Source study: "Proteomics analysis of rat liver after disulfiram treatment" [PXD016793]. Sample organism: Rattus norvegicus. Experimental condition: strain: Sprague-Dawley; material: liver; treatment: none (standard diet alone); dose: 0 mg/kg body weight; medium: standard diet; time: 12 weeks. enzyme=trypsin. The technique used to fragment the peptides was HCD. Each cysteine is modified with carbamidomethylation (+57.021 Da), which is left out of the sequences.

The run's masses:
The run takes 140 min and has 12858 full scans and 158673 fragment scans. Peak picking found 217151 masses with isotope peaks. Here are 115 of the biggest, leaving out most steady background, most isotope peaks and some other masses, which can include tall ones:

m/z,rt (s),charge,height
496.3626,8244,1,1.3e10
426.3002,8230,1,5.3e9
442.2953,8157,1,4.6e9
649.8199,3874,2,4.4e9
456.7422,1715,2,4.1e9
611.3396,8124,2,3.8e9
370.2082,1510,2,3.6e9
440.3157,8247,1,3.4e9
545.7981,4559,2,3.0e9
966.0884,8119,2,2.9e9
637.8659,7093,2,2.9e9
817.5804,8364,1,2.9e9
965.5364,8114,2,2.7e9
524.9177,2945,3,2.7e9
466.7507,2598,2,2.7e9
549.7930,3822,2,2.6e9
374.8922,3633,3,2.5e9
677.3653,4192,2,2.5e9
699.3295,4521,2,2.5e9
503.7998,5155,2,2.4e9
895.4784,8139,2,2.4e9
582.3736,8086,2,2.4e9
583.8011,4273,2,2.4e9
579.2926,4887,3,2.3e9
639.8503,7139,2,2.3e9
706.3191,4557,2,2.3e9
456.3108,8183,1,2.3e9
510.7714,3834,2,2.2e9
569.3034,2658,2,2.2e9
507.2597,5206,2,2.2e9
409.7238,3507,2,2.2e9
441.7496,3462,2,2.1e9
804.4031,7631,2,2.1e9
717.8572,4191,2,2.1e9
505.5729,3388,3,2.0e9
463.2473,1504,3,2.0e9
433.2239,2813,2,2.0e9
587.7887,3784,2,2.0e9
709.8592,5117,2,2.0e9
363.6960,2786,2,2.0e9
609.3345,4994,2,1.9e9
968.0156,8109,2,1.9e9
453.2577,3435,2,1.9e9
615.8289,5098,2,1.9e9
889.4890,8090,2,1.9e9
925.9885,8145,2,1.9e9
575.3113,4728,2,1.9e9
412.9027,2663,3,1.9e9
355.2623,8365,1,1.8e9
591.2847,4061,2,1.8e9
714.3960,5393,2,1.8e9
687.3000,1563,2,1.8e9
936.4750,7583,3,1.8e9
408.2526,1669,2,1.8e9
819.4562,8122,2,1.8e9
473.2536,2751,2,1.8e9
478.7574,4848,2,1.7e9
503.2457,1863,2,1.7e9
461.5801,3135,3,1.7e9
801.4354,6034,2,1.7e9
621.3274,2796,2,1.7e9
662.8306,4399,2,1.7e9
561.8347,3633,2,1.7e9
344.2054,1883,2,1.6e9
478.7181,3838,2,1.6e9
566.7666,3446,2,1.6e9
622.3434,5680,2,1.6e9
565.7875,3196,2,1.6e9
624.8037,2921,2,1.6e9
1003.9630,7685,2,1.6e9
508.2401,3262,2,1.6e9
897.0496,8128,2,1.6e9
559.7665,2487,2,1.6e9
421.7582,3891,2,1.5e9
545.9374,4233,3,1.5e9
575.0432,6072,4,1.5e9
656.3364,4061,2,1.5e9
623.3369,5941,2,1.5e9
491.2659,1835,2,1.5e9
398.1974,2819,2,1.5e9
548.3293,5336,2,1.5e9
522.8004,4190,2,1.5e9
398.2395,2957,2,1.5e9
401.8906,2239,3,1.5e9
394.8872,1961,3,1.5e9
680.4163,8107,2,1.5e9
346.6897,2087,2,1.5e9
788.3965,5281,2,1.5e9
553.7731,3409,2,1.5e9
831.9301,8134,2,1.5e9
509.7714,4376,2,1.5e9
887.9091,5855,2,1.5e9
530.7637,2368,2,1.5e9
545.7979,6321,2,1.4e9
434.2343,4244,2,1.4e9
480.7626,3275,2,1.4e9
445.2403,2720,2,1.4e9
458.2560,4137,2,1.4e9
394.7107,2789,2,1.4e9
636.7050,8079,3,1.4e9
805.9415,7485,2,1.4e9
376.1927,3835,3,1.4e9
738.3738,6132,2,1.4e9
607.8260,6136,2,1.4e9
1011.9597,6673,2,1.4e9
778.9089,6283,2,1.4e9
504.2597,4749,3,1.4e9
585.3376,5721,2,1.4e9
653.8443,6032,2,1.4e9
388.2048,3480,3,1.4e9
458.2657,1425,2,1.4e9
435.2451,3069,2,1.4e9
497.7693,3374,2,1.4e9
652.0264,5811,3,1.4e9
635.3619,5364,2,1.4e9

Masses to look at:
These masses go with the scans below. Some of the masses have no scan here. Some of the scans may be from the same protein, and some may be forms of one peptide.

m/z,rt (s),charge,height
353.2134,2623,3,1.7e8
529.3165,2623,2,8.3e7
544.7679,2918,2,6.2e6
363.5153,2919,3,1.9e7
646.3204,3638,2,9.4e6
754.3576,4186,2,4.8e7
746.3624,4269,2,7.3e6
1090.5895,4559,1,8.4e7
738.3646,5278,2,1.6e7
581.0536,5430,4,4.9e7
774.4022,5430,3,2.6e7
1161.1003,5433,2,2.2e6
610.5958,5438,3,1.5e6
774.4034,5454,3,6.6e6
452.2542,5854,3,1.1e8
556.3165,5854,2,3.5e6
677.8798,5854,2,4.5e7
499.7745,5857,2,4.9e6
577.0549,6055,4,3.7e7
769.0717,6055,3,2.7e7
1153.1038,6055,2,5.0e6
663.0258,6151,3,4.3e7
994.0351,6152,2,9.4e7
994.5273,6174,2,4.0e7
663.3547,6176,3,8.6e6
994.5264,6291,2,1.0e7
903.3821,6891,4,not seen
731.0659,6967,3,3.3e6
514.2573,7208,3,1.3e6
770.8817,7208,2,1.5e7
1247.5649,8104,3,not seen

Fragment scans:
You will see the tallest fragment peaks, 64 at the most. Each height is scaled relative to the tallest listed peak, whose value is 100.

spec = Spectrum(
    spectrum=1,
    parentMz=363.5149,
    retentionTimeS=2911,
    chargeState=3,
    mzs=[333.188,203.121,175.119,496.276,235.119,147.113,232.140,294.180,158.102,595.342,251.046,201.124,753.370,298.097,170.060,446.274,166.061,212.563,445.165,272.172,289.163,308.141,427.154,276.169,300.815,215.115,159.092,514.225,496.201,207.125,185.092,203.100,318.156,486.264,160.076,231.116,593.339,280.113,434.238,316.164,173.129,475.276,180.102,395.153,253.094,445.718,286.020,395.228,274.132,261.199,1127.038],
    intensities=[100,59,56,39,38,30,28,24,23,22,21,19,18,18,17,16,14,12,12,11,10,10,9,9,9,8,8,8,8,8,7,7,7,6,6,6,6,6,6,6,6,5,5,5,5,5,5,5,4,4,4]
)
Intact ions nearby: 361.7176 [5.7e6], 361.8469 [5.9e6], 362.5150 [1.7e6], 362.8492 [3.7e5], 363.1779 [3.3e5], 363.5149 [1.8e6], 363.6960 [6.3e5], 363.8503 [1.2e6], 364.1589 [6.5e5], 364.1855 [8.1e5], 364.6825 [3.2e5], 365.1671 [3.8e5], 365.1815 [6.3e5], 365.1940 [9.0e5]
Assignments: y3 = 333.188 | y1 = 175.119 | y2 = 232.140 | y6 = 753.370 | y4 = 446.274 | int HCF = 445.165 | y2-NH3 = 215.115 | b4 = 496.201 | b3-H2O = 318.156 | y5 = 593.339 | y3-NH3 = 316.164 | y7(2+) = 445.718
Assignment: TPHCFLTGR (prob. 99%)
From: Isoaspartyl peptidase/L-asparaginase (Asrgl1, Q8VI04)

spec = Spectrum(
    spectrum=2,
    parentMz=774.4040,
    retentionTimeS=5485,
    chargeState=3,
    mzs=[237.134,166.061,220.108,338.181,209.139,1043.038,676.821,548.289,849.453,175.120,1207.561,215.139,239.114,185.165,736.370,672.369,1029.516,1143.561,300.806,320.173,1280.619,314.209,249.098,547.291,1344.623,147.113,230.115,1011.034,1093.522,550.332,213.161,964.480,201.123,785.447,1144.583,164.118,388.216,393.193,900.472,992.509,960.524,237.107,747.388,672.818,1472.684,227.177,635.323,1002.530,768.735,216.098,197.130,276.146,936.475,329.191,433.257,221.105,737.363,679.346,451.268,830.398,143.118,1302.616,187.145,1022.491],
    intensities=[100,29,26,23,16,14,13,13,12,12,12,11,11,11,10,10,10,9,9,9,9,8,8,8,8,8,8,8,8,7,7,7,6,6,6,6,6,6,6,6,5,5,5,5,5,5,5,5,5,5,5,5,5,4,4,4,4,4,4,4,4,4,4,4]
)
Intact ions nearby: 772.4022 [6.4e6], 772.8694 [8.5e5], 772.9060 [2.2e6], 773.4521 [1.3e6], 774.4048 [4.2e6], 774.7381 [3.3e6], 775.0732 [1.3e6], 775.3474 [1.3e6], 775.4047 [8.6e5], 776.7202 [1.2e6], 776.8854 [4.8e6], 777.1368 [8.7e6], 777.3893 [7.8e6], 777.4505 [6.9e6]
Assignments: b2 = 237.134 | b3 = 338.181 | a2 = 209.139 | y18(2+) = 1043.038 | y7 = 849.453 | y1 = 175.120 | y10 = 1207.561 | int TI = 215.139 | int HT = 239.114 | int IV-CO = 185.165 | y6 = 736.370 | y6-CH4SO = 672.369 | y10-CH4SO = 1143.561 | b3-H2O = 320.173 | y11-CH4SO = 1280.619 | int TIV = 314.209 | y11 = 1344.623 | y18-CH4SO(2+) = 1011.034 | y9 = 1093.522 | b5 = 550.332 | int IV = 213.161 | y8 = 964.480 | int IS = 201.123 | y3 = 393.193 | y17(2+) = 992.509 | y11(2+) = 672.818 | y12 = 1472.684 | y5 = 635.323 | precursor-NH3(3+) = 768.735 | int TI-H2O = 197.130 | y3-CH4SO = 329.191 | b4-H2O = 433.257 | int HT-H2O = 221.105 | b4 = 451.268 | int TI-CO = 187.145
Assignment: VHTIVISVQHNEDITLEAM(ox)R (prob. 99%)
From: S-adenosylmethionine synthase isoform type-1 (Mat1a, P13444)

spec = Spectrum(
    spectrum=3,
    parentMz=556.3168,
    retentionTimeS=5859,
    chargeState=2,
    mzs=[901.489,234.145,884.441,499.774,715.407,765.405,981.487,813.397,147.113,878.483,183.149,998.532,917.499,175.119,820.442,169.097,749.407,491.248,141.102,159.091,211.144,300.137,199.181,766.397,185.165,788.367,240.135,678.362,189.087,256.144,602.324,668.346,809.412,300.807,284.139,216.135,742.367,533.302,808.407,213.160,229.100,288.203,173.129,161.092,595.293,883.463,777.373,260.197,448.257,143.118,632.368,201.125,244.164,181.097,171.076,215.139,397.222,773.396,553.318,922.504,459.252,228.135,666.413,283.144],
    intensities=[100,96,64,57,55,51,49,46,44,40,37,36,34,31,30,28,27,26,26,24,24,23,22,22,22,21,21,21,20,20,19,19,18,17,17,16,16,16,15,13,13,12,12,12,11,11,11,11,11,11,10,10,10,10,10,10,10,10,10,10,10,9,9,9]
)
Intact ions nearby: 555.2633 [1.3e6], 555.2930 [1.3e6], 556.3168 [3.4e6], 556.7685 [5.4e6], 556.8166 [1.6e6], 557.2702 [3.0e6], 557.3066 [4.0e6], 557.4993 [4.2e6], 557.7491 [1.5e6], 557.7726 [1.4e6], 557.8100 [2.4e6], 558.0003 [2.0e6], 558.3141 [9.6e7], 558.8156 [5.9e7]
Assignments: y7 = 901.489 | y2 = 234.145 | y8(2+) = 499.774 | y6 = 715.407 | int PWLRPD = 765.405 | y1 = 147.113 | b7 = 878.483 | a2 = 183.149 | y8 = 998.532 | imm(W) = 159.091 | b2 = 211.144 | y5 = 602.324 | y2-H2O = 216.135 | y7-H2O = 883.463 | b3 = 397.222 | b5 = 666.413
Assignment: LPWLRPDSK (prob. 99%)
From: S-adenosylmethionine synthase isoform type-1 (Mat1a, P13444) (or a close relative)

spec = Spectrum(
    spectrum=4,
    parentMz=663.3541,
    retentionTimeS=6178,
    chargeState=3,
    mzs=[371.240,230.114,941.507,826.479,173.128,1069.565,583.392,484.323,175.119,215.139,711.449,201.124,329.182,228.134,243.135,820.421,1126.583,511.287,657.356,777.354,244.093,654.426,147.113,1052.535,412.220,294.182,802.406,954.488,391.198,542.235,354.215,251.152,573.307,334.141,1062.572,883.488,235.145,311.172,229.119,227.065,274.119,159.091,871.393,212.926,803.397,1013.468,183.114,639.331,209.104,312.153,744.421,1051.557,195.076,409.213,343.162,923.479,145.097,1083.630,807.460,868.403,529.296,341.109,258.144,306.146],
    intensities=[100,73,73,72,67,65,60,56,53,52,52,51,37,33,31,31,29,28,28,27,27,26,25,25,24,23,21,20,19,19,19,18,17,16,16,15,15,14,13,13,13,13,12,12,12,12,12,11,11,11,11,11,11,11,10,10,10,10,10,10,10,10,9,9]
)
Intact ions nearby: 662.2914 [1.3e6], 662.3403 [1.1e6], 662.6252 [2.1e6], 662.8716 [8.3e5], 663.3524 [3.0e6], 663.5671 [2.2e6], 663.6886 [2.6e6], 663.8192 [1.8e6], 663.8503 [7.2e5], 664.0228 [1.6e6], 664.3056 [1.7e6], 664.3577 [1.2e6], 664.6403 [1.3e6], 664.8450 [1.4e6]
Assignments: y3 = 371.240 | b2 = 230.114 | y9 = 941.507 | y8 = 826.479 | int VT-CO = 173.128 | y10 = 1069.565 | y5 = 583.392 | y4 = 484.323 | y1 = 175.119 | y7 = 711.449 | int VT = 201.124 | b3 = 329.182 | int QV = 228.134 | b7 = 820.421 | b5-H2O = 511.287 | b6 = 657.356 | int QD = 244.093 | y6 = 654.426 | y10-NH3 = 1052.535 | b4-H2O = 412.220 | b7-H2O = 802.406 | int VQY = 391.198 | y3-NH3 = 354.215 | b3-H2O = 311.172 | b7-NH3 = 803.397 | int VT-H2O = 183.114 | b3-NH3 = 312.153 | y10-H2O = 1051.557 | int VQD = 343.162 | b5 = 529.296
Assignment: TQVTVQYVQDN(deam)GAVIPVR (prob. 99%)
From: S-adenosylmethionine synthase isoform type-1 (Mat1a, P13444)

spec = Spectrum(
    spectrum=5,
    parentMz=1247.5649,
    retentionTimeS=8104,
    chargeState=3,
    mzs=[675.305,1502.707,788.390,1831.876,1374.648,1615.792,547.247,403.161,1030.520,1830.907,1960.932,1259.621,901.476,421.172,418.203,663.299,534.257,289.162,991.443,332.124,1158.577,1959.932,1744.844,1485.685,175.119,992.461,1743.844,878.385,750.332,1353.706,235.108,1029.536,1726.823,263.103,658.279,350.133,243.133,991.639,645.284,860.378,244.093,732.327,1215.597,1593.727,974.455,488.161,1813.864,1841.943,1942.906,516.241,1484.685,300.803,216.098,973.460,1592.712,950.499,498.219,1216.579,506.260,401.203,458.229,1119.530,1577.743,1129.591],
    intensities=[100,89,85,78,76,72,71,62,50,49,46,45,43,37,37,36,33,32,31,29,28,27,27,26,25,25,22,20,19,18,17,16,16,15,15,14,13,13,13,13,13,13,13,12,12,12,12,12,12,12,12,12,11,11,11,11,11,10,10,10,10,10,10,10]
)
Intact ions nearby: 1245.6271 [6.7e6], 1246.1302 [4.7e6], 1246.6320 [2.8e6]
Assignments: y9 = 991.639 | b2 = 244.093 | b4 = 488.161 | a2 = 216.098 | y29(2+) = 1577.743
Assignment: NEEDVGAGDQGLMFGYATDETEECMPLTIVLAHK (prob. 60%) or other (prob. 40%)
From: S-adenosylmethionine synthase isoform type-1 (Mat1a, P13444), if the peptide is right

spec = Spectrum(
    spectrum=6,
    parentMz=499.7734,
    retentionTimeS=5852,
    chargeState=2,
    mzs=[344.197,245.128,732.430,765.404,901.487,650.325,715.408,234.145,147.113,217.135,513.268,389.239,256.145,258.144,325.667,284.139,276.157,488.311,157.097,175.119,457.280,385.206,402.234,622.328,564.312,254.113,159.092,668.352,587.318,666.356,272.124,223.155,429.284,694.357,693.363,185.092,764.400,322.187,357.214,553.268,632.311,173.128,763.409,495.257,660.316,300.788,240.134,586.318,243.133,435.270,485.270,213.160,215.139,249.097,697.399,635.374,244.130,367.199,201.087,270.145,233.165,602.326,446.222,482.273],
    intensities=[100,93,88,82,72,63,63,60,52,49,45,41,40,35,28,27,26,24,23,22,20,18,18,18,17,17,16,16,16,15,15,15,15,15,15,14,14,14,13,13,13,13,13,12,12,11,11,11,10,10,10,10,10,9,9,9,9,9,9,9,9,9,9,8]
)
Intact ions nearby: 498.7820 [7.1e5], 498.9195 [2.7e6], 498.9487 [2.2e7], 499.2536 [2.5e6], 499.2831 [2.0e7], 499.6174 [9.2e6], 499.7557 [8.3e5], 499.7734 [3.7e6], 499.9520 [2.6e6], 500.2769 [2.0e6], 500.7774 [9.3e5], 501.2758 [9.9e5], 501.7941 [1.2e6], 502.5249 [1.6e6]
Against scan 3, the neutral mass is about 113.09 Da lighter. The peaks in common include that scan's y1, y2, y5, y6 and y7. Moved by the same mass: that scan's b3 to 284.139 (b2 here), b7 to 765.404 (b6 here).
Assignments: b6 = 765.404 | y7 = 901.487 | y6 = 715.408 | y2 = 234.145 | y1 = 147.113 | a2 = 256.145 | b2 = 284.139 | imm(W) = 159.092 | y6-H2O = 697.399 | y5 = 602.326 | y4 = 446.222 | int LRPD = 482.273
Assignment: PWLRPDSK (prob. 99%)
From: S-adenosylmethionine synthase isoform type-1 (Mat1a, P13444) (or a close relative)

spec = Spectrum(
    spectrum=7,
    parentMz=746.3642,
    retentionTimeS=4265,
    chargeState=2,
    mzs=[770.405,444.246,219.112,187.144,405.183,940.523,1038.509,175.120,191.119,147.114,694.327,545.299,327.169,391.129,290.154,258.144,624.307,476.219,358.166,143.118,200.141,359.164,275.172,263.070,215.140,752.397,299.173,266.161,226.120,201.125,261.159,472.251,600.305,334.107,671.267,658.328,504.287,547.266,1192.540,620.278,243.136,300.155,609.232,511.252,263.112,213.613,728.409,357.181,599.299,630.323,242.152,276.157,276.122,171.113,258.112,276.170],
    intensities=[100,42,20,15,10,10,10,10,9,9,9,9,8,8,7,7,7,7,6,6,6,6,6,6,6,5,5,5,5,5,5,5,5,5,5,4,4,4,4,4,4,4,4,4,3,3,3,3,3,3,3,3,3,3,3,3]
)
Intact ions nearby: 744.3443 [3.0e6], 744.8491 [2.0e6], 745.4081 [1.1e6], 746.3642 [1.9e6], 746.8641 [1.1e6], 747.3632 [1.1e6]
Assignments: y7 = 770.405 | y4 = 444.246 | b2 = 219.112 | b4 = 405.183 | y9 = 940.523 | a2 = 191.119 | y1 = 147.114 | y5 = 545.299 | int PQT = 327.169 | int ADM(ox)G = 391.129 | b3 = 290.154 | y2-H2O = 258.144 | int GI-CO = 143.118 | int DM(ox) = 263.070 | y7-H2O = 752.397 | int PQ = 226.120 | int ADM(ox) = 334.107 | b6 = 609.232 | y2 = 276.157 | int GI = 171.113 | int AAD = 258.112
Assignment: FAADM(ox)GIPQTPAEK (prob. 99%)
From: Isoaspartyl peptidase/L-asparaginase (Asrgl1, Q8VI04)

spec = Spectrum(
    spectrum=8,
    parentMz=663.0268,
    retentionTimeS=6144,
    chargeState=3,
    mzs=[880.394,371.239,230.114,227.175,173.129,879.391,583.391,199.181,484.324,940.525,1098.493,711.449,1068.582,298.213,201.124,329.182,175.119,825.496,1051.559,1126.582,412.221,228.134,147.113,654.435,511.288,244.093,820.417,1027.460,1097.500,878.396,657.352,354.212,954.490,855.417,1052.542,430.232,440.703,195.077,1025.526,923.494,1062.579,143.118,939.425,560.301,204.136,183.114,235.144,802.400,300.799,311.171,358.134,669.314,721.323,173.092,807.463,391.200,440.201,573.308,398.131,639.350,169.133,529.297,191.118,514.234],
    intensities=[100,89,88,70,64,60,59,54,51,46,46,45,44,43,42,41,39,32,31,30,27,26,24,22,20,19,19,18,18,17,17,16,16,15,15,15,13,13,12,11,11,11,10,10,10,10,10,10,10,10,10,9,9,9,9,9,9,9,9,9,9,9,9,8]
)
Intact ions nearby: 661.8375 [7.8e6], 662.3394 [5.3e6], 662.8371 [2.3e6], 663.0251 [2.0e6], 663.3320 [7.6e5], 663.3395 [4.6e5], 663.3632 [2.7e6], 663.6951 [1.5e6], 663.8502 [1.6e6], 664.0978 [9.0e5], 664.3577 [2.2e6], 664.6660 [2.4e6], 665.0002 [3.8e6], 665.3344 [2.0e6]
Compared with scan 4, this peptide measures about 0.98 Da lighter. Recurring here: that scan's b6, b7, y1, y3, y4, y5, y6 and y7. Shifted by that mass: scan 4's y8 to 825.496, y9 to 940.525, y10 to 1068.582.
Assignments: y3 = 371.239 | b2 = 230.114 | y5 = 583.391 | y4 = 484.324 | y9 = 940.525 | y7 = 711.449 | y10 = 1068.582 | b3 = 329.182 | y1 = 175.119 | y8 = 825.496 | y10-NH3 = 1051.559 | b4-H2O = 412.221 | int QV = 228.134 | y6 = 654.435 | b5-H2O = 511.288 | int QD = 244.093 | b7 = 820.417 | b6 = 657.352 | y3-NH3 = 354.212 | b4 = 430.232 | y9-NH3 = 923.494 | b7-H2O = 802.400 | b3-H2O = 311.171 | int QDN = 358.134 | int VQY = 391.200 | b6-H2O = 639.350 | b5 = 529.297
Assignment: TQVTVQYVQDNGAVIPVR (prob. 99%)
From: S-adenosylmethionine synthase isoform type-1 (Mat1a, P13444)
Probably co-isolated: TVTAM(ox)DVVYALK, 2+, precursor 663.85. Ions: y1 = 147.113 | b2 = 201.124 | y7 = 807.463 | y8 = 954.490 | y9 = 1025.526 | y10 = 1126.582

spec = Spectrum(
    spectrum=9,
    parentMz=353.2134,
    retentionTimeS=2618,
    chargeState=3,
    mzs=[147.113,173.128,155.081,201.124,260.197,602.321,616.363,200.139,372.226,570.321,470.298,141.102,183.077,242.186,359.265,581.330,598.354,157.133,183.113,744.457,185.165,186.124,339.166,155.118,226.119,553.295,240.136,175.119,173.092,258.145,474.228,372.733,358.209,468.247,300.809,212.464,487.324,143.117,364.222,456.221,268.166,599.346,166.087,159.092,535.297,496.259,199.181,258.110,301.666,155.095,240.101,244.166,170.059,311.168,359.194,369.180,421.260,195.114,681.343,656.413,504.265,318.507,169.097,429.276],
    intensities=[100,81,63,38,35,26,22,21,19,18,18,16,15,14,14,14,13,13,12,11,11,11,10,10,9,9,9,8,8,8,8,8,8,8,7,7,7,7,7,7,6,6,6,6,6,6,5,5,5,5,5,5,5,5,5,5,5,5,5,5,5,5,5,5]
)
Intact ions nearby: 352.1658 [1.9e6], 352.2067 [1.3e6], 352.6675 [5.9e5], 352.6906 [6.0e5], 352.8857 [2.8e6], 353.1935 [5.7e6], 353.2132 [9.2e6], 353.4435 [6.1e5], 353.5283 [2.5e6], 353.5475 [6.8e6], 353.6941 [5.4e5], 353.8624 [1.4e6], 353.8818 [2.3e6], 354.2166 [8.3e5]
Assignments: y1 = 147.113 | y2 = 260.197 | y5 = 616.363 | y4-NH3 = 470.298 | b2-H2O = 183.077 | y2-H2O = 242.186 | y3 = 359.265 | y5-H2O = 598.354 | y6 = 744.457 | b5-H2O = 553.295 | a2 = 173.092 | y6(2+) = 372.733 | y4 = 487.324 | y6-NH3(2+) = 364.222 | y5-NH3 = 599.346 | y4(2+) = 244.166 | y7(2+) = 429.276
Assignment: EALKEQVIK (prob. 99%)
From: S-adenosylmethionine synthase isoform type-1 (Mat1a, P13444)

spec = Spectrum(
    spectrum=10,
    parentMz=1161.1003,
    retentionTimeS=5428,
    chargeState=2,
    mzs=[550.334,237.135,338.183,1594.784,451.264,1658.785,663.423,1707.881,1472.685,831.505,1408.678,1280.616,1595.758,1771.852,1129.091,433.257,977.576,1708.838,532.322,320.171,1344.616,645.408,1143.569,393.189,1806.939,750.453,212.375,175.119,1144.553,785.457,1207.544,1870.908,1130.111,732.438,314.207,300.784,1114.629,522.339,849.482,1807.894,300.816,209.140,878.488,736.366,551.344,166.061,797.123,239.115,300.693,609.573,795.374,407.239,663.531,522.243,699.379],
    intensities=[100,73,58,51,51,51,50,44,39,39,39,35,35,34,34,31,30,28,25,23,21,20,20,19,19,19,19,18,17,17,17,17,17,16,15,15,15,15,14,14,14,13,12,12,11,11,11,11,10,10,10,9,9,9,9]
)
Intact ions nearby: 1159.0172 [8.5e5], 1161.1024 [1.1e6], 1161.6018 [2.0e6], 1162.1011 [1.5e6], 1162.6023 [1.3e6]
Same neutral mass as scan 2, in a different charge state. The peaks in common include scan 2's b4, b5, y1, y3, y6, y10, y11 and y12.
Assignments: b5 = 550.334 | b2 = 237.135 | b3 = 338.183 | y14-CH4SO = 1594.784 | b4 = 451.264 | y14 = 1658.785 | b6 = 663.423 | y12 = 1472.685 | b8-H2O = 831.505 | y12-CH4SO = 1408.678 | y11-CH4SO = 1280.616 | y15 = 1771.852 | b4-H2O = 433.257 | b9 = 977.576 | b5-H2O = 532.322 | b3-H2O = 320.171 | y11 = 1344.616 | b6-H2O = 645.408 | y10-CH4SO = 1143.569 | y3 = 393.189 | y16-CH4SO = 1806.939 | b7 = 750.453 | y1 = 175.119 | y10 = 1207.544 | y16 = 1870.908 | b7-H2O = 732.438 | int TIV = 314.207 | b10 = 1114.629 | a5 = 522.339 | a2 = 209.140 | y6 = 736.366 | int HT = 239.115 | y4 = 522.243
Assignment: VHTIVISVQHNEDITLEAM(ox)R (prob. 95%)
From: S-adenosylmethionine synthase isoform type-1 (Mat1a, P13444)

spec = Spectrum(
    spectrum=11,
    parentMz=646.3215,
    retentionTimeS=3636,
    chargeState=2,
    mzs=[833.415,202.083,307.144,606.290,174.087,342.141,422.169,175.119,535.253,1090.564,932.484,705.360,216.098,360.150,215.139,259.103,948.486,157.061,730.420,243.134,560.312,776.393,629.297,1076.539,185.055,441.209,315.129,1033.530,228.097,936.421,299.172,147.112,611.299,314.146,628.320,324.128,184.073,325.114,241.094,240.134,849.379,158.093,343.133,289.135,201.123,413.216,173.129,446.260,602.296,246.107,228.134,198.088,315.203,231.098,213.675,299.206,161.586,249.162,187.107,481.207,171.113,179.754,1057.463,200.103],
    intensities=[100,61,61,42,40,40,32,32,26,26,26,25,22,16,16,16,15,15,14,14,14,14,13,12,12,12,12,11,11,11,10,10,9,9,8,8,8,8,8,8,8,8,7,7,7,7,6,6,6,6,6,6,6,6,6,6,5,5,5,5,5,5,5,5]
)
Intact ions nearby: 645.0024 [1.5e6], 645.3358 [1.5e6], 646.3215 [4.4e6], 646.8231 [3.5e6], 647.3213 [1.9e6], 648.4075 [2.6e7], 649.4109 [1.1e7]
Assignments: y8 = 833.415 | b2 = 202.083 | y2 = 307.144 | y5 = 606.290 | a2 = 174.087 | b4-H2O = 342.141 | y3 = 422.169 | y4 = 535.253 | y11 = 1090.564 | y9 = 932.484 | y6 = 705.360 | b4 = 360.150 | b3 = 259.103 | y7 = 776.393 | b2-NH3 = 185.055 | b5-H2O = 441.209 | y10 = 1033.530 | int SGT-H2O = 228.097 | int GAVA = 299.172 | y1 = 147.112 | b2-H2O = 184.073 | b3-H2O = 241.094 | y2-H2O = 289.135 | int TV = 201.123 | int TV-CO = 173.129 | int SGT = 246.107 | int VGA = 228.134 | int AV = 171.113
Assignment: NSGTVGAVALDCK (prob. 99%)
From: Isoaspartyl peptidase/L-asparaginase (Asrgl1, Q8VI04)

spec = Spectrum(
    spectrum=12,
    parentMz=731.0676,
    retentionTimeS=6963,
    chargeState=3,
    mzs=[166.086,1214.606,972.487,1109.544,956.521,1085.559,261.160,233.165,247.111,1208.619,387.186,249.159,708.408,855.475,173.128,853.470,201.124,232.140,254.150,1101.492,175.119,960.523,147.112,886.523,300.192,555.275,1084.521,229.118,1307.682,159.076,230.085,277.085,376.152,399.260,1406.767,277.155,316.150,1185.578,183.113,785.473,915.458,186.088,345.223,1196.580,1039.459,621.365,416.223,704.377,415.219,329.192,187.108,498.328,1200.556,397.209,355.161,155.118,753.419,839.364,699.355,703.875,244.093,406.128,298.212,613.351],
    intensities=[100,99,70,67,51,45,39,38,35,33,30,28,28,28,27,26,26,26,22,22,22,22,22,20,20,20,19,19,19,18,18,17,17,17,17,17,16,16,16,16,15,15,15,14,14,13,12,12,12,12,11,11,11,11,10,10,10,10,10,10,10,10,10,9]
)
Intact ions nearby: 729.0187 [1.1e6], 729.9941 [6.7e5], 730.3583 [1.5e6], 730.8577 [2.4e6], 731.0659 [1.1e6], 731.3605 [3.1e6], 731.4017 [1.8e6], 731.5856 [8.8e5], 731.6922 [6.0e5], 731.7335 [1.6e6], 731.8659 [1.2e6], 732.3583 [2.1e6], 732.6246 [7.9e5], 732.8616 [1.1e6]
Assignments: y11 = 972.487 | y12 = 1109.544 | y13 = 1208.619 | b4 = 387.186 | y18(2+) = 853.470 | y2 = 232.140 | b3-H2O = 254.150 | y1 = 175.119 | y20(2+) = 960.523 | int VSL = 300.192 | y12(2+) = 555.275 | y14 = 1307.682 | b2 = 159.076 | int VSLV = 399.260 | y15 = 1406.767 | int SID = 316.150 | y10 = 915.458 | int GGA = 186.088 | y4 = 416.223 | y15(2+) isotope = 704.377 | int SIDV = 415.219 | y3 = 329.192 | y16(2+) = 753.419 | y15(2+) = 703.875 | int VVV = 298.212
Assignment: ASIDVSLVVVVHGGGASNISPGR (prob. 99%)
From: Isoaspartyl peptidase/L-asparaginase (Asrgl1, Q8VI04)
Probably co-isolated: VM(ox)EETFSYLLGR, 2+, precursor 730.86. Ions: b2 = 247.111 | y3 = 345.223 | b3 = 376.152 | y6 = 708.408 | y7 = 855.475 | y8 = 956.521 | y9 = 1085.559 | y10 = 1214.606

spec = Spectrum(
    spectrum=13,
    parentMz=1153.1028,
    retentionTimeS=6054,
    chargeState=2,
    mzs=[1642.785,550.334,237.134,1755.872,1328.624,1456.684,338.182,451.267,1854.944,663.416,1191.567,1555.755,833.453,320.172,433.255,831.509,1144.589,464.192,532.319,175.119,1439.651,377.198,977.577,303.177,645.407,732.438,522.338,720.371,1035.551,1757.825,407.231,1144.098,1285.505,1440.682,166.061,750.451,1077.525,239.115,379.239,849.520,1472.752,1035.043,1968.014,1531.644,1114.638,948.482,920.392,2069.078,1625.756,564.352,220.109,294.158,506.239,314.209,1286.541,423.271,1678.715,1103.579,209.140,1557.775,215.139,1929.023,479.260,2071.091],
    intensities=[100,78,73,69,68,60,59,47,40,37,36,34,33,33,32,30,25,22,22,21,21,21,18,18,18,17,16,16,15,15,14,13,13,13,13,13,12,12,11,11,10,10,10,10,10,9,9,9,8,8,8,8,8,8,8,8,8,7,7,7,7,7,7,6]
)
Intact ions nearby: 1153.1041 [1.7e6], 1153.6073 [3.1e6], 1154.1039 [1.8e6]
Against scan 10, the neutral mass is about 16.00 Da lighter. Shared peaks include scan 10's b3, b4, b5, b6, b7, b9, b10 and y1. Shifted by that mass: that scan's y3 to 377.198, y4 to 506.239, y6 to 720.371, y10 to 1191.567, y11 to 1328.624.
Assignments: y14 = 1642.785 | b5 = 550.334 | b2 = 237.134 | y15 = 1755.872 | y11 = 1328.624 | y12 = 1456.684 | b3 = 338.182 | b4 = 451.267 | y16 = 1854.944 | b6 = 663.416 | y10 = 1191.567 | y13 = 1555.755 | y7 = 833.453 | b3-H2O = 320.172 | b4-H2O = 433.255 | b8-H2O = 831.509 | precursor-NH3(2+) = 1144.589 | b5-H2O = 532.319 | y1 = 175.119 | y12-NH3 = 1439.651 | y3 = 377.198 | b9 = 977.577 | b6-H2O = 645.407 | b7-H2O = 732.438 | a5 = 522.338 | y6 = 720.371 | y18(2+) isotope = 1035.551 | precursor-H2O(2+) = 1144.098 | b7 = 750.451 | y9 = 1077.525 | int HT = 239.115 | b8 = 849.520 | b13 = 1472.752 | y18(2+) = 1035.043 | y17 = 1968.014 | b10 = 1114.638 | y8 = 948.482 | y18 = 2069.078 | y14-NH3 = 1625.756 | y4 = 506.239 | int TIV = 314.209 | a4 = 423.271 | a2 = 209.140 | int TI = 215.139 | b17 = 1929.023
Assignment: VHTIVISVQHNEDITLEAMR (prob. 99%)
From: S-adenosylmethionine synthase isoform type-1 (Mat1a, P13444)

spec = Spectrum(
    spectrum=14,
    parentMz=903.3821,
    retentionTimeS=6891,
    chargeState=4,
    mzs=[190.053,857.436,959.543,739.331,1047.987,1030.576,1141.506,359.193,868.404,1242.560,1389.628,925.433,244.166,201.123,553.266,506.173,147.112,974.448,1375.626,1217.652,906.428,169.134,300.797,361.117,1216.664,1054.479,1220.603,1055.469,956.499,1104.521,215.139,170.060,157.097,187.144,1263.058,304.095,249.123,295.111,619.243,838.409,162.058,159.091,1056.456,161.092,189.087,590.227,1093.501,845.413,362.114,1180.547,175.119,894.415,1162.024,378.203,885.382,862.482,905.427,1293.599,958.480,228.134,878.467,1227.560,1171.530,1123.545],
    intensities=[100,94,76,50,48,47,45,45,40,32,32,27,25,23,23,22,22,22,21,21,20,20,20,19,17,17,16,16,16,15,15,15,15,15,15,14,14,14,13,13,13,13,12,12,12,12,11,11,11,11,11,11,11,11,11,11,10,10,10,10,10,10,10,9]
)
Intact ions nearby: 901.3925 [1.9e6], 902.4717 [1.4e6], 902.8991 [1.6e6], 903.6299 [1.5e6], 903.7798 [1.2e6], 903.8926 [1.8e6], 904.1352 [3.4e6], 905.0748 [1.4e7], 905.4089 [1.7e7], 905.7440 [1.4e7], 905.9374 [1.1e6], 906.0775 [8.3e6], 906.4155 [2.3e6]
Assignments: b1 = 190.053 | y7 = 739.331 | y11 = 1141.506 | y3 = 359.193 | y12 = 1242.560 | y13 = 1389.628 | y9 = 925.433 | y5 = 553.266 | y1 = 147.112 | b3 = 361.117 | y10 = 1054.479 | b2 = 304.095 | b11-NH3(2+) = 619.243 | y8 = 838.409 | a1 = 162.058
Assignment: (ac)-M(ox)NGPVDGLCDHSLSEEGAFM(ox)FTSESVGEGHPDK (prob. 90%)
From: S-adenosylmethionine synthase isoform type-1 (Mat1a, P13444)

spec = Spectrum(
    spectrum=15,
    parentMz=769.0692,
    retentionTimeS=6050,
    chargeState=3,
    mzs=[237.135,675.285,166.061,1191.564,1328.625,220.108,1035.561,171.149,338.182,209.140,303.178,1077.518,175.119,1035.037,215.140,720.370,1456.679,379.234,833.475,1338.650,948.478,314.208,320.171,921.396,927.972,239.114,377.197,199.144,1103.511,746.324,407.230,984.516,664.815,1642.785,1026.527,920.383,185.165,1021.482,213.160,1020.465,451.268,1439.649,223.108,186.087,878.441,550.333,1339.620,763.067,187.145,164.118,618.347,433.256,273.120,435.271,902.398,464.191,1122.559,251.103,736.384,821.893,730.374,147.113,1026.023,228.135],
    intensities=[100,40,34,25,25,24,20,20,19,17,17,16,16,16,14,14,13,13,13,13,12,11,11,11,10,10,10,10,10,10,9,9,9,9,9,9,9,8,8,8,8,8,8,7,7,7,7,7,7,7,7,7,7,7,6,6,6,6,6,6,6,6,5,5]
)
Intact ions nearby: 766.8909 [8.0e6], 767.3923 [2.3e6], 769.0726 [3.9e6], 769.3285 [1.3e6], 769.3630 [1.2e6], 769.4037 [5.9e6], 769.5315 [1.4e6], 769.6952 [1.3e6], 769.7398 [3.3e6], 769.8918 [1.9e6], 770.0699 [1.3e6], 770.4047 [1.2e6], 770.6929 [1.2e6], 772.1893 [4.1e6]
The same neutral mass as scan 13, in a different charge state and at about the same time. Recurring here: scan 13's y6, y8, y9, y10, y11, y12, y14 and y18(2+).
Assignments: b2 = 237.135 | y10 = 1191.564 | y11 = 1328.625 | b3 = 338.182 | a2 = 209.140 | y9 = 1077.518 | y1 = 175.119 | y18(2+) = 1035.037 | int TI = 215.140 | y6 = 720.370 | y12 = 1456.679 | y8 = 948.478 | int TIV = 314.208 | b3-H2O = 320.171 | y16(2+) = 927.972 | int HT = 239.114 | y3 = 377.197 | y17(2+) = 984.516 | y11(2+) = 664.815 | y14 = 1642.785 | y18-NH3(2+) = 1026.527 | int IV-CO = 185.165 | int IV = 213.160 | b4 = 451.268 | y12-NH3 = 1439.649 | y15(2+) = 878.441 | b5 = 550.333 | precursor-H2O(3+) = 763.067 | int TI-CO = 187.145 | b4-H2O = 433.256 | y14(2+) = 821.893 | y18-H2O(2+) = 1026.023 | int VQ = 228.135
Assignment: VHTIVISVQHNEDITLEAMR (prob. 99%)
From: S-adenosylmethionine synthase isoform type-1 (Mat1a, P13444)

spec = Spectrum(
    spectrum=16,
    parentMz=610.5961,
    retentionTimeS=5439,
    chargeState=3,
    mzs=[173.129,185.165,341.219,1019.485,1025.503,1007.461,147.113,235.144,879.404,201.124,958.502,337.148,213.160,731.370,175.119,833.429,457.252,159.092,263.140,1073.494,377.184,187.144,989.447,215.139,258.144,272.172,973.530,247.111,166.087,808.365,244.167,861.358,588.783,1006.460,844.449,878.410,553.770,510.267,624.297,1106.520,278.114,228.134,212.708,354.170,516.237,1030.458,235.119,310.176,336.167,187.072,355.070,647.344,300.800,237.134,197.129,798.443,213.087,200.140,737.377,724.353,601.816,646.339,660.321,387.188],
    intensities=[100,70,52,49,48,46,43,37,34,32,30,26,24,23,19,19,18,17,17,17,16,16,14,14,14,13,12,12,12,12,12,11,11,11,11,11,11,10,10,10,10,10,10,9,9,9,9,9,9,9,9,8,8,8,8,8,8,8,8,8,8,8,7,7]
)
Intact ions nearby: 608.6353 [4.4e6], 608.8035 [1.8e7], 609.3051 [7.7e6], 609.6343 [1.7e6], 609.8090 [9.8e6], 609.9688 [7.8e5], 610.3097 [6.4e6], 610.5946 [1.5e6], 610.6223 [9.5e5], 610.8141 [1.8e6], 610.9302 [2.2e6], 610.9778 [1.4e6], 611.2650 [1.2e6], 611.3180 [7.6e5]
Assignments: no assignments
Assignment: unidentified

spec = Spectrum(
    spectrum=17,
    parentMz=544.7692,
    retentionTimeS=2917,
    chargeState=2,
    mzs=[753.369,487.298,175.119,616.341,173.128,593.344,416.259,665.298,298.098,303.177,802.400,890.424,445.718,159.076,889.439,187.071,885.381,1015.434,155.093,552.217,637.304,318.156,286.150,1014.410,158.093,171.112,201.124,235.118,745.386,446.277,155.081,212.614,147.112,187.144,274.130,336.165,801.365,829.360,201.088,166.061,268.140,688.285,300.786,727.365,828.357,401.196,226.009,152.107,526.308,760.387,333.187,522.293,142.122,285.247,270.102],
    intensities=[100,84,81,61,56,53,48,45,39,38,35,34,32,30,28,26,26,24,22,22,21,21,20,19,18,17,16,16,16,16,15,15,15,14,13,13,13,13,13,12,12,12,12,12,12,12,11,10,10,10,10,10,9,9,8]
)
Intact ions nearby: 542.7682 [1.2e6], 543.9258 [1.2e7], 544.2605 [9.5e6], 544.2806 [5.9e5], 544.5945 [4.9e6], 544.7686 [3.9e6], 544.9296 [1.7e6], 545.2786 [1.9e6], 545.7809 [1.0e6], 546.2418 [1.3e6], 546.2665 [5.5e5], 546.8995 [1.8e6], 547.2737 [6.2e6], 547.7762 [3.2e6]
The same neutral mass as scan 1, at another charge and at about the same time. The peaks in common include scan 1's y1, y3, y4, y5, y6 and y7(2+).
Assignments: y6 = 753.369 | y1 = 175.119 | y5 = 593.344 | y7 = 890.424 | y7(2+) = 445.718 | b3-H2O = 318.156 | y1-NH3 = 158.093 | a2 = 171.112 | y4 = 446.277 | b3 = 336.165 | y3 = 333.187
Assignment: TPHCFLTGR (prob. 99%)
From: Isoaspartyl peptidase/L-asparaginase (Asrgl1, Q8VI04)

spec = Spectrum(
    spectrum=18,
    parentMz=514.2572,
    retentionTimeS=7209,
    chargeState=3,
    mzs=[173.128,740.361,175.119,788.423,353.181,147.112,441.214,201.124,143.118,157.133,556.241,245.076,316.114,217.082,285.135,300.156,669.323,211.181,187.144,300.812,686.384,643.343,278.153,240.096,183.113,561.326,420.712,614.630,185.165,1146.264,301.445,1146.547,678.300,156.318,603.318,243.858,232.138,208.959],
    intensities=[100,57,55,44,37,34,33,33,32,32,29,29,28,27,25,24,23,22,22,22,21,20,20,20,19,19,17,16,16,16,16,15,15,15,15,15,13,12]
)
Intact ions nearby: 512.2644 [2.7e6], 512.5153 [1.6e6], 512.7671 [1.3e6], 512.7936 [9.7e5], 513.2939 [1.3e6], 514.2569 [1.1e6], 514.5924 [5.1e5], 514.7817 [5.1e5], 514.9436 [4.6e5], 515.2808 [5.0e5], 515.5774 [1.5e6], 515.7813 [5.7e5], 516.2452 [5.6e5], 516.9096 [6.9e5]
Assignments: a2 = 173.128 | y6 = 740.361 | y1 = 147.112 | y3 = 441.214 | b2 = 201.124 | y4 = 556.241 | int DEA = 316.114 | int ALD = 300.156 | y5 = 669.323 | y2 = 278.153 | b2-H2O = 183.113
Assignment: TVDEAATLALDYMK (prob. 99%)
From: Isoaspartyl peptidase/L-asparaginase (Asrgl1, Q8VI04)

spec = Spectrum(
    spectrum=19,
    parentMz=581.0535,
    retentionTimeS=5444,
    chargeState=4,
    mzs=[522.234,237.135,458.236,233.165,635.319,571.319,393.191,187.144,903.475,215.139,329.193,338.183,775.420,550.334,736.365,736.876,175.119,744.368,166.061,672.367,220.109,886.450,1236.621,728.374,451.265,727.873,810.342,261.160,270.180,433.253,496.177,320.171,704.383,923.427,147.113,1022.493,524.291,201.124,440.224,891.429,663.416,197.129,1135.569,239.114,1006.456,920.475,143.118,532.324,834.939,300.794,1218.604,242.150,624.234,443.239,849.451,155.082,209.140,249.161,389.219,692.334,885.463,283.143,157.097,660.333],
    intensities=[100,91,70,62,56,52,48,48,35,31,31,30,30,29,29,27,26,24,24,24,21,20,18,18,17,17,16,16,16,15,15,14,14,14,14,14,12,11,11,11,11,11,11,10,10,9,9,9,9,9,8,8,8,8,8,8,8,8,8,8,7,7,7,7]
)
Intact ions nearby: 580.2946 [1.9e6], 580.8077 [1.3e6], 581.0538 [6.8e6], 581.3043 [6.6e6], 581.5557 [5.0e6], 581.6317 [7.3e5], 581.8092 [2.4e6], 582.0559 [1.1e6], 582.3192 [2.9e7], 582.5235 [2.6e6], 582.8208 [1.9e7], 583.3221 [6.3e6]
The same neutral mass as scan 10, at another charge and at about the same time. The peaks in common include that scan's b3, b4, b5, b6, y1, y3, y4 and y6.
Assignments: y4 = 522.234 | b2 = 237.135 | y4-CH4SO = 458.236 | y5 = 635.319 | y5-CH4SO = 571.319 | y3 = 393.191 | int TI-CO = 187.144 | int TI = 215.139 | y3-CH4SO = 329.193 | b3 = 338.183 | b5 = 550.334 | y6 = 736.365 | b13(2+) = 736.876 | y1 = 175.119 | y6-CH4SO = 672.367 | b13-NH3(2+) = 728.374 | b4 = 451.265 | b13-H2O(2+) = 727.873 | b4-H2O = 433.253 | int HNED = 496.177 | b3-H2O = 320.171 | int IS = 201.124 | b6 = 663.416 | int TI-H2O = 197.129 | int HT = 239.114 | b5-H2O = 532.324 | b15-H2O(2+) = 834.939 | y7 = 849.451 | a2 = 209.140
Assignment: VHTIVISVQHNEDITLEAM(ox)R (prob. 99%)
From: S-adenosylmethionine synthase isoform type-1 (Mat1a, P13444)

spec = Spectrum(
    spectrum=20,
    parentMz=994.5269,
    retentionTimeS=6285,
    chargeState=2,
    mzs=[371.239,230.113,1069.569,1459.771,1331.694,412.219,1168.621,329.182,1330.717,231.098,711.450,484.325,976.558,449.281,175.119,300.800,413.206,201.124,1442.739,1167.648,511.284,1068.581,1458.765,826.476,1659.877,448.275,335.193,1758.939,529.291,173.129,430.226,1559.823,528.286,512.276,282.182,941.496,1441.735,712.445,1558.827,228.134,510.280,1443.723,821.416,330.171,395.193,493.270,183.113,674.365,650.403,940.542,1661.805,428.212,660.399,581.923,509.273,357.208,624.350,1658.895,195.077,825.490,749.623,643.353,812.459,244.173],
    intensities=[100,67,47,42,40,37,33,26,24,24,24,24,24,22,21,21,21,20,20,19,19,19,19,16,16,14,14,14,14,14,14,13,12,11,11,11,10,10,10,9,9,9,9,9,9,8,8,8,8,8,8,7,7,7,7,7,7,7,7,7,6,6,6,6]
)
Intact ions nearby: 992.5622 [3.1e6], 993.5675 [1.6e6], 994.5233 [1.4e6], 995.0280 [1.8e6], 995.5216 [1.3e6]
The same neutral mass as scan 4, in a different charge state, but 2 min later. The peaks in common include that scan's b5, y1, y3, y4, y7, y8, y9 and y10.
Assignments: y3 = 371.239 | b2 = 230.113 | y10 = 1069.569 | y12 = 1331.694 | b4-H2O = 412.219 | y11 = 1168.621 | b3 = 329.182 | y7 = 711.450 | y4 = 484.325 | y1 = 175.119 | b4-NH3 = 413.206 | int VT = 201.124 | y13-NH3 = 1442.739 | b5-H2O = 511.284 | y8 = 826.476 | y15 = 1659.877 | y16 = 1758.939 | b5 = 529.291 | int VT-CO = 173.129 | b4 = 430.226 | y14 isotope = 1559.823 | b5-NH3 = 512.276 | y9 = 941.496 | y13-H2O = 1441.735 | y14 = 1558.827 | int QV = 228.134 | int VT-H2O = 183.113
Assignment: TQVTVQYVQDN(deam)GAVIPVR (prob. 98%)
From: S-adenosylmethionine synthase isoform type-1 (Mat1a, P13444)

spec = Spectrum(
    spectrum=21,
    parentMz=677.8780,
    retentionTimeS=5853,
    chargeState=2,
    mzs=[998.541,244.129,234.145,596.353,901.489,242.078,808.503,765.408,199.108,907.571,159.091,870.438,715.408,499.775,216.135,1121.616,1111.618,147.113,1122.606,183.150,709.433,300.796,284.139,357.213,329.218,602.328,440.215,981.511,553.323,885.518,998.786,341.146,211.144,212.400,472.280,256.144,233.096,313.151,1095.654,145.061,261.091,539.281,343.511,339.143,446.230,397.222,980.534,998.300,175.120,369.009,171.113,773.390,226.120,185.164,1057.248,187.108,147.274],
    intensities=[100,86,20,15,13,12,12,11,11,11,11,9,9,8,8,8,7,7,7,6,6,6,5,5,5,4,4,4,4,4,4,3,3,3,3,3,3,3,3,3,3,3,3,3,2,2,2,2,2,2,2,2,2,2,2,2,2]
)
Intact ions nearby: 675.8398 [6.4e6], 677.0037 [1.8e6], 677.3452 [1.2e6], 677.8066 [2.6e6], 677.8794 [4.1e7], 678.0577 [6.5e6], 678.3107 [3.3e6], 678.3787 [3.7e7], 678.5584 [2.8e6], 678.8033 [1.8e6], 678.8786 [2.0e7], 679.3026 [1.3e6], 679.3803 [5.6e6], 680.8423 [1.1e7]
Relative to scan 3, the neutral mass is about 243.12 Da heavier. The two peak together, so the shorter may have broken off the longer in the ion source. The peaks in common include scan 3's y1, y2, y5, y6, y7, y8 and y8(2+). Shifted by that mass: that scan's b7 to 1121.616 (b10 here).
Assignments: y8 = 998.541 | b3 = 244.129 | y2 = 234.145 | y7 = 901.489 | int PWLRPD = 765.408 | imm(W) = 159.091 | y6 = 715.408 | y8(2+) = 499.775 | a3 = 216.135 | b10 = 1121.616 | y9 = 1111.618 | y1 = 147.113 | int LP-CO = 183.150 | int PW = 284.139 | b4 = 357.213 | a4 = 329.218 | y5 = 602.328 | y8-NH3 = 981.511 | int PWLR = 553.323 | int LP = 211.144 | int PW-CO = 256.144 | b2 = 145.061 | y4 = 446.230 | int LPW = 397.222 | y8-H2O = 980.534 | b3-H2O = 226.120
Assignment: SGVLPWLRPDSK (prob. 99%)
From: S-adenosylmethionine synthase isoform type-1 (Mat1a, P13444)

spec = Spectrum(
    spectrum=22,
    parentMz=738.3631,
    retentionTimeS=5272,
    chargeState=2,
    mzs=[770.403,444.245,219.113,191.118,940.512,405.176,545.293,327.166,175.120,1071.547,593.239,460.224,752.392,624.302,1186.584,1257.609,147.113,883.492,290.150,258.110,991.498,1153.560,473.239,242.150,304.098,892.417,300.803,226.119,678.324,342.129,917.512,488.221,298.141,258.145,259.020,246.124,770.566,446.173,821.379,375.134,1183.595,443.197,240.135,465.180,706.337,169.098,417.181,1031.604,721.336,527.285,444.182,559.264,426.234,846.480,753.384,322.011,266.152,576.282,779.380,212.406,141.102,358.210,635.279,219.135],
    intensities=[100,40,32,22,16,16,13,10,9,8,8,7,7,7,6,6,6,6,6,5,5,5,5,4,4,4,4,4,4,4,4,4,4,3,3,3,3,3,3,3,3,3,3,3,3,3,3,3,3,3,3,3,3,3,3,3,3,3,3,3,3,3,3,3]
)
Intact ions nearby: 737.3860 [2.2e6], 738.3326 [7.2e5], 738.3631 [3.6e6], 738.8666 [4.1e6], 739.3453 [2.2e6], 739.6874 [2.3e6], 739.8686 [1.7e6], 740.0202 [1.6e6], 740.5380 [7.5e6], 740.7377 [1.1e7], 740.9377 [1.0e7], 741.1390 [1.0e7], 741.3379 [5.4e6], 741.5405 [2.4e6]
Compared with scan 7, the neutral mass is about 16.00 Da lighter. Shared peaks include that scan's b2, b3, b4, y1, y4, y5, y7 and y9. Shifted by that mass: that scan's b6 to 593.239.
Assignments: y7 = 770.403 | y4 = 444.245 | b2 = 219.113 | a2 = 191.118 | y9 = 940.512 | b4 = 405.176 | y5 = 545.293 | int PQT = 327.166 | y10 = 1071.547 | b6 = 593.239 | y7-H2O = 752.392 | int PQTPAE = 624.302 | y11 = 1186.584 | y12 = 1257.609 | y1 = 147.113 | y8 = 883.492 | b3 = 290.150 | int AAD = 258.110 | int DMG = 304.098 | int PQ = 226.119 | int PAE = 298.141 | y2-H2O = 258.145 | int ADMG = 375.134 | int PA = 169.098 | int DMGI = 417.181 | y5-H2O = 527.285 | y4-H2O = 426.234 | y7-NH3 = 753.384 | int PA-CO = 141.102
Assignment: FAADMGIPQTPAEK (prob. 99%)
From: Isoaspartyl peptidase/L-asparaginase (Asrgl1, Q8VI04)

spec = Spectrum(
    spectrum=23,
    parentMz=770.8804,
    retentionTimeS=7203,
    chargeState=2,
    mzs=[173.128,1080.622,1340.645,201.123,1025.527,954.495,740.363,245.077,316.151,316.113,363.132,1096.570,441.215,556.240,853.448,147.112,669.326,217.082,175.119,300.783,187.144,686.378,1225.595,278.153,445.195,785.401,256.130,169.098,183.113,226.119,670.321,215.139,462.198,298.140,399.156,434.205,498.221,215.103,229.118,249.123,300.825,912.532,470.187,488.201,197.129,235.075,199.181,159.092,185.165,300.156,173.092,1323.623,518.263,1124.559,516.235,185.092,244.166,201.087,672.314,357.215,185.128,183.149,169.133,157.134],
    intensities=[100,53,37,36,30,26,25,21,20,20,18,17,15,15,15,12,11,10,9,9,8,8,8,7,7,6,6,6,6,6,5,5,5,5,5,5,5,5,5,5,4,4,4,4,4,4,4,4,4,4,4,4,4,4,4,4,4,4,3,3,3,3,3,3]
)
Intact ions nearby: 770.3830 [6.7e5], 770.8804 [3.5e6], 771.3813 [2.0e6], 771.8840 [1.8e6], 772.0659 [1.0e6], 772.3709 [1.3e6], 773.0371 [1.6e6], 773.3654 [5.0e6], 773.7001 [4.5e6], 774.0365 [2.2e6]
The same neutral mass as scan 18, in a different charge state and at about the same time. Recurring here: that scan's b2, y1, y2, y3, y4, y5 and y6.
Assignments: a2 = 173.128 | y12 = 1340.645 | b2 = 201.123 | y9 = 1025.527 | y8 = 954.495 | y6 = 740.363 | int DE = 245.077 | b3 = 316.151 | int DEA = 316.113 | y10 = 1096.570 | y3 = 441.215 | y4 = 556.240 | y7 = 853.448 | y1 = 147.112 | y5 = 669.326 | int DE-CO = 217.082 | int TL-CO = 187.144 | y11 = 1225.595 | y2 = 278.153 | b4 = 445.195 | b2-H2O = 183.113 | int TL = 215.139 | b3-H2O = 298.140 | b5-H2O = 498.221 | int VD = 215.103 | int LD = 229.118 | int TL-H2O = 197.129 | int ALD = 300.156 | int AT = 173.092 | y12-NH3 = 1323.623 | b5 = 516.235 | int EA = 201.087 | int AATL = 357.215 | int LA = 185.128 | int LA-CO = 157.134
Assignment: TVDEAATLALDYMK (prob. 99%)
From: Isoaspartyl peptidase/L-asparaginase (Asrgl1, Q8VI04)

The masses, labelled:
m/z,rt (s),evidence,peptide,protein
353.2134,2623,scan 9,EALKEQVIK,Mat1a
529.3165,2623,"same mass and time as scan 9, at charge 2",EALKEQVIK,Mat1a
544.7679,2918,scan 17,TPHCFLTGR,Asrgl1
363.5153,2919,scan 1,TPHCFLTGR,Asrgl1
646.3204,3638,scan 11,NSGTVGAVALDCK,Asrgl1
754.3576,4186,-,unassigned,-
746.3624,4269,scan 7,FAADM(ox)GIPQTPAEK,Asrgl1
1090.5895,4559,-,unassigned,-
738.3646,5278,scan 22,FAADMGIPQTPAEK,Asrgl1
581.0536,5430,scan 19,VHTIVISVQHNEDITLEAM(ox)R,Mat1a
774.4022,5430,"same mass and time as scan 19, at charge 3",VHTIVISVQHNEDITLEAM(ox)R,Mat1a
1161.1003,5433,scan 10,VHTIVISVQHNEDITLEAM(ox)R,Mat1a
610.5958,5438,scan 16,unassigned,-
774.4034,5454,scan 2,VHTIVISVQHNEDITLEAM(ox)R,Mat1a
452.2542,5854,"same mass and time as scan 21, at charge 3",SGVLPWLRPDSK,Mat1a
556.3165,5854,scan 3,LPWLRPDSK,Mat1a (or a close relative)
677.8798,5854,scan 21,SGVLPWLRPDSK,Mat1a
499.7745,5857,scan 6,PWLRPDSK,Mat1a (or a close relative)
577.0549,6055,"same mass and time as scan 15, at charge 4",VHTIVISVQHNEDITLEAMR,Mat1a
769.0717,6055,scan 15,VHTIVISVQHNEDITLEAMR,Mat1a
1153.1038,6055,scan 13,VHTIVISVQHNEDITLEAMR,Mat1a
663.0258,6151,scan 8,TQVTVQYVQDNGAVIPVR,Mat1a
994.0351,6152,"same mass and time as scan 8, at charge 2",TQVTVQYVQDNGAVIPVR,Mat1a
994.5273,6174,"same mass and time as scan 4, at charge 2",TQVTVQYVQDN(deam)GAVIPVR,Mat1a
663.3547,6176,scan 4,TQVTVQYVQDN(deam)GAVIPVR,Mat1a
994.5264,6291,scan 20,TQVTVQYVQDN(deam)GAVIPVR,Mat1a
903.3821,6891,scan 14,(ac)-M(ox)NGPVDGLCDHSLSEEGAFM(ox)FTSESVGEGHPDK,Mat1a
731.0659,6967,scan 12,ASIDVSLVVVVHGGGASNISPGR,Asrgl1
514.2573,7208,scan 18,TVDEAATLALDYMK,Asrgl1
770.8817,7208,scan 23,TVDEAATLALDYMK,Asrgl1
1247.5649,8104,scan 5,NEEDVGAGDQGLMFGYATDETEECMPLTIVLAHK (uncertain),"Mat1a, if the peptide is right"

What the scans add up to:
- Scans 1, 7, 11, 12, 17, 18, 22 and 23: 5 peptides of Isoaspartyl peptidase/L-asparaginase (Asrgl1, Q8VI04). These scans cover residues 20-42, 135-143, 148-161, 188-200 and 266-279 of its 333 residues.
- Scans 2, 3, 4, 6, 8, 9, 10, 13, 14, 15, 19, 20 and 21: 7 peptides of S-adenosylmethionine synthase isoform type-1 (Mat1a, P13444). These scans cover residues 1-33 and 171-229 of its 397 residues. 2 of the peptides could also come from a close relative. Scan 5 may belong here too.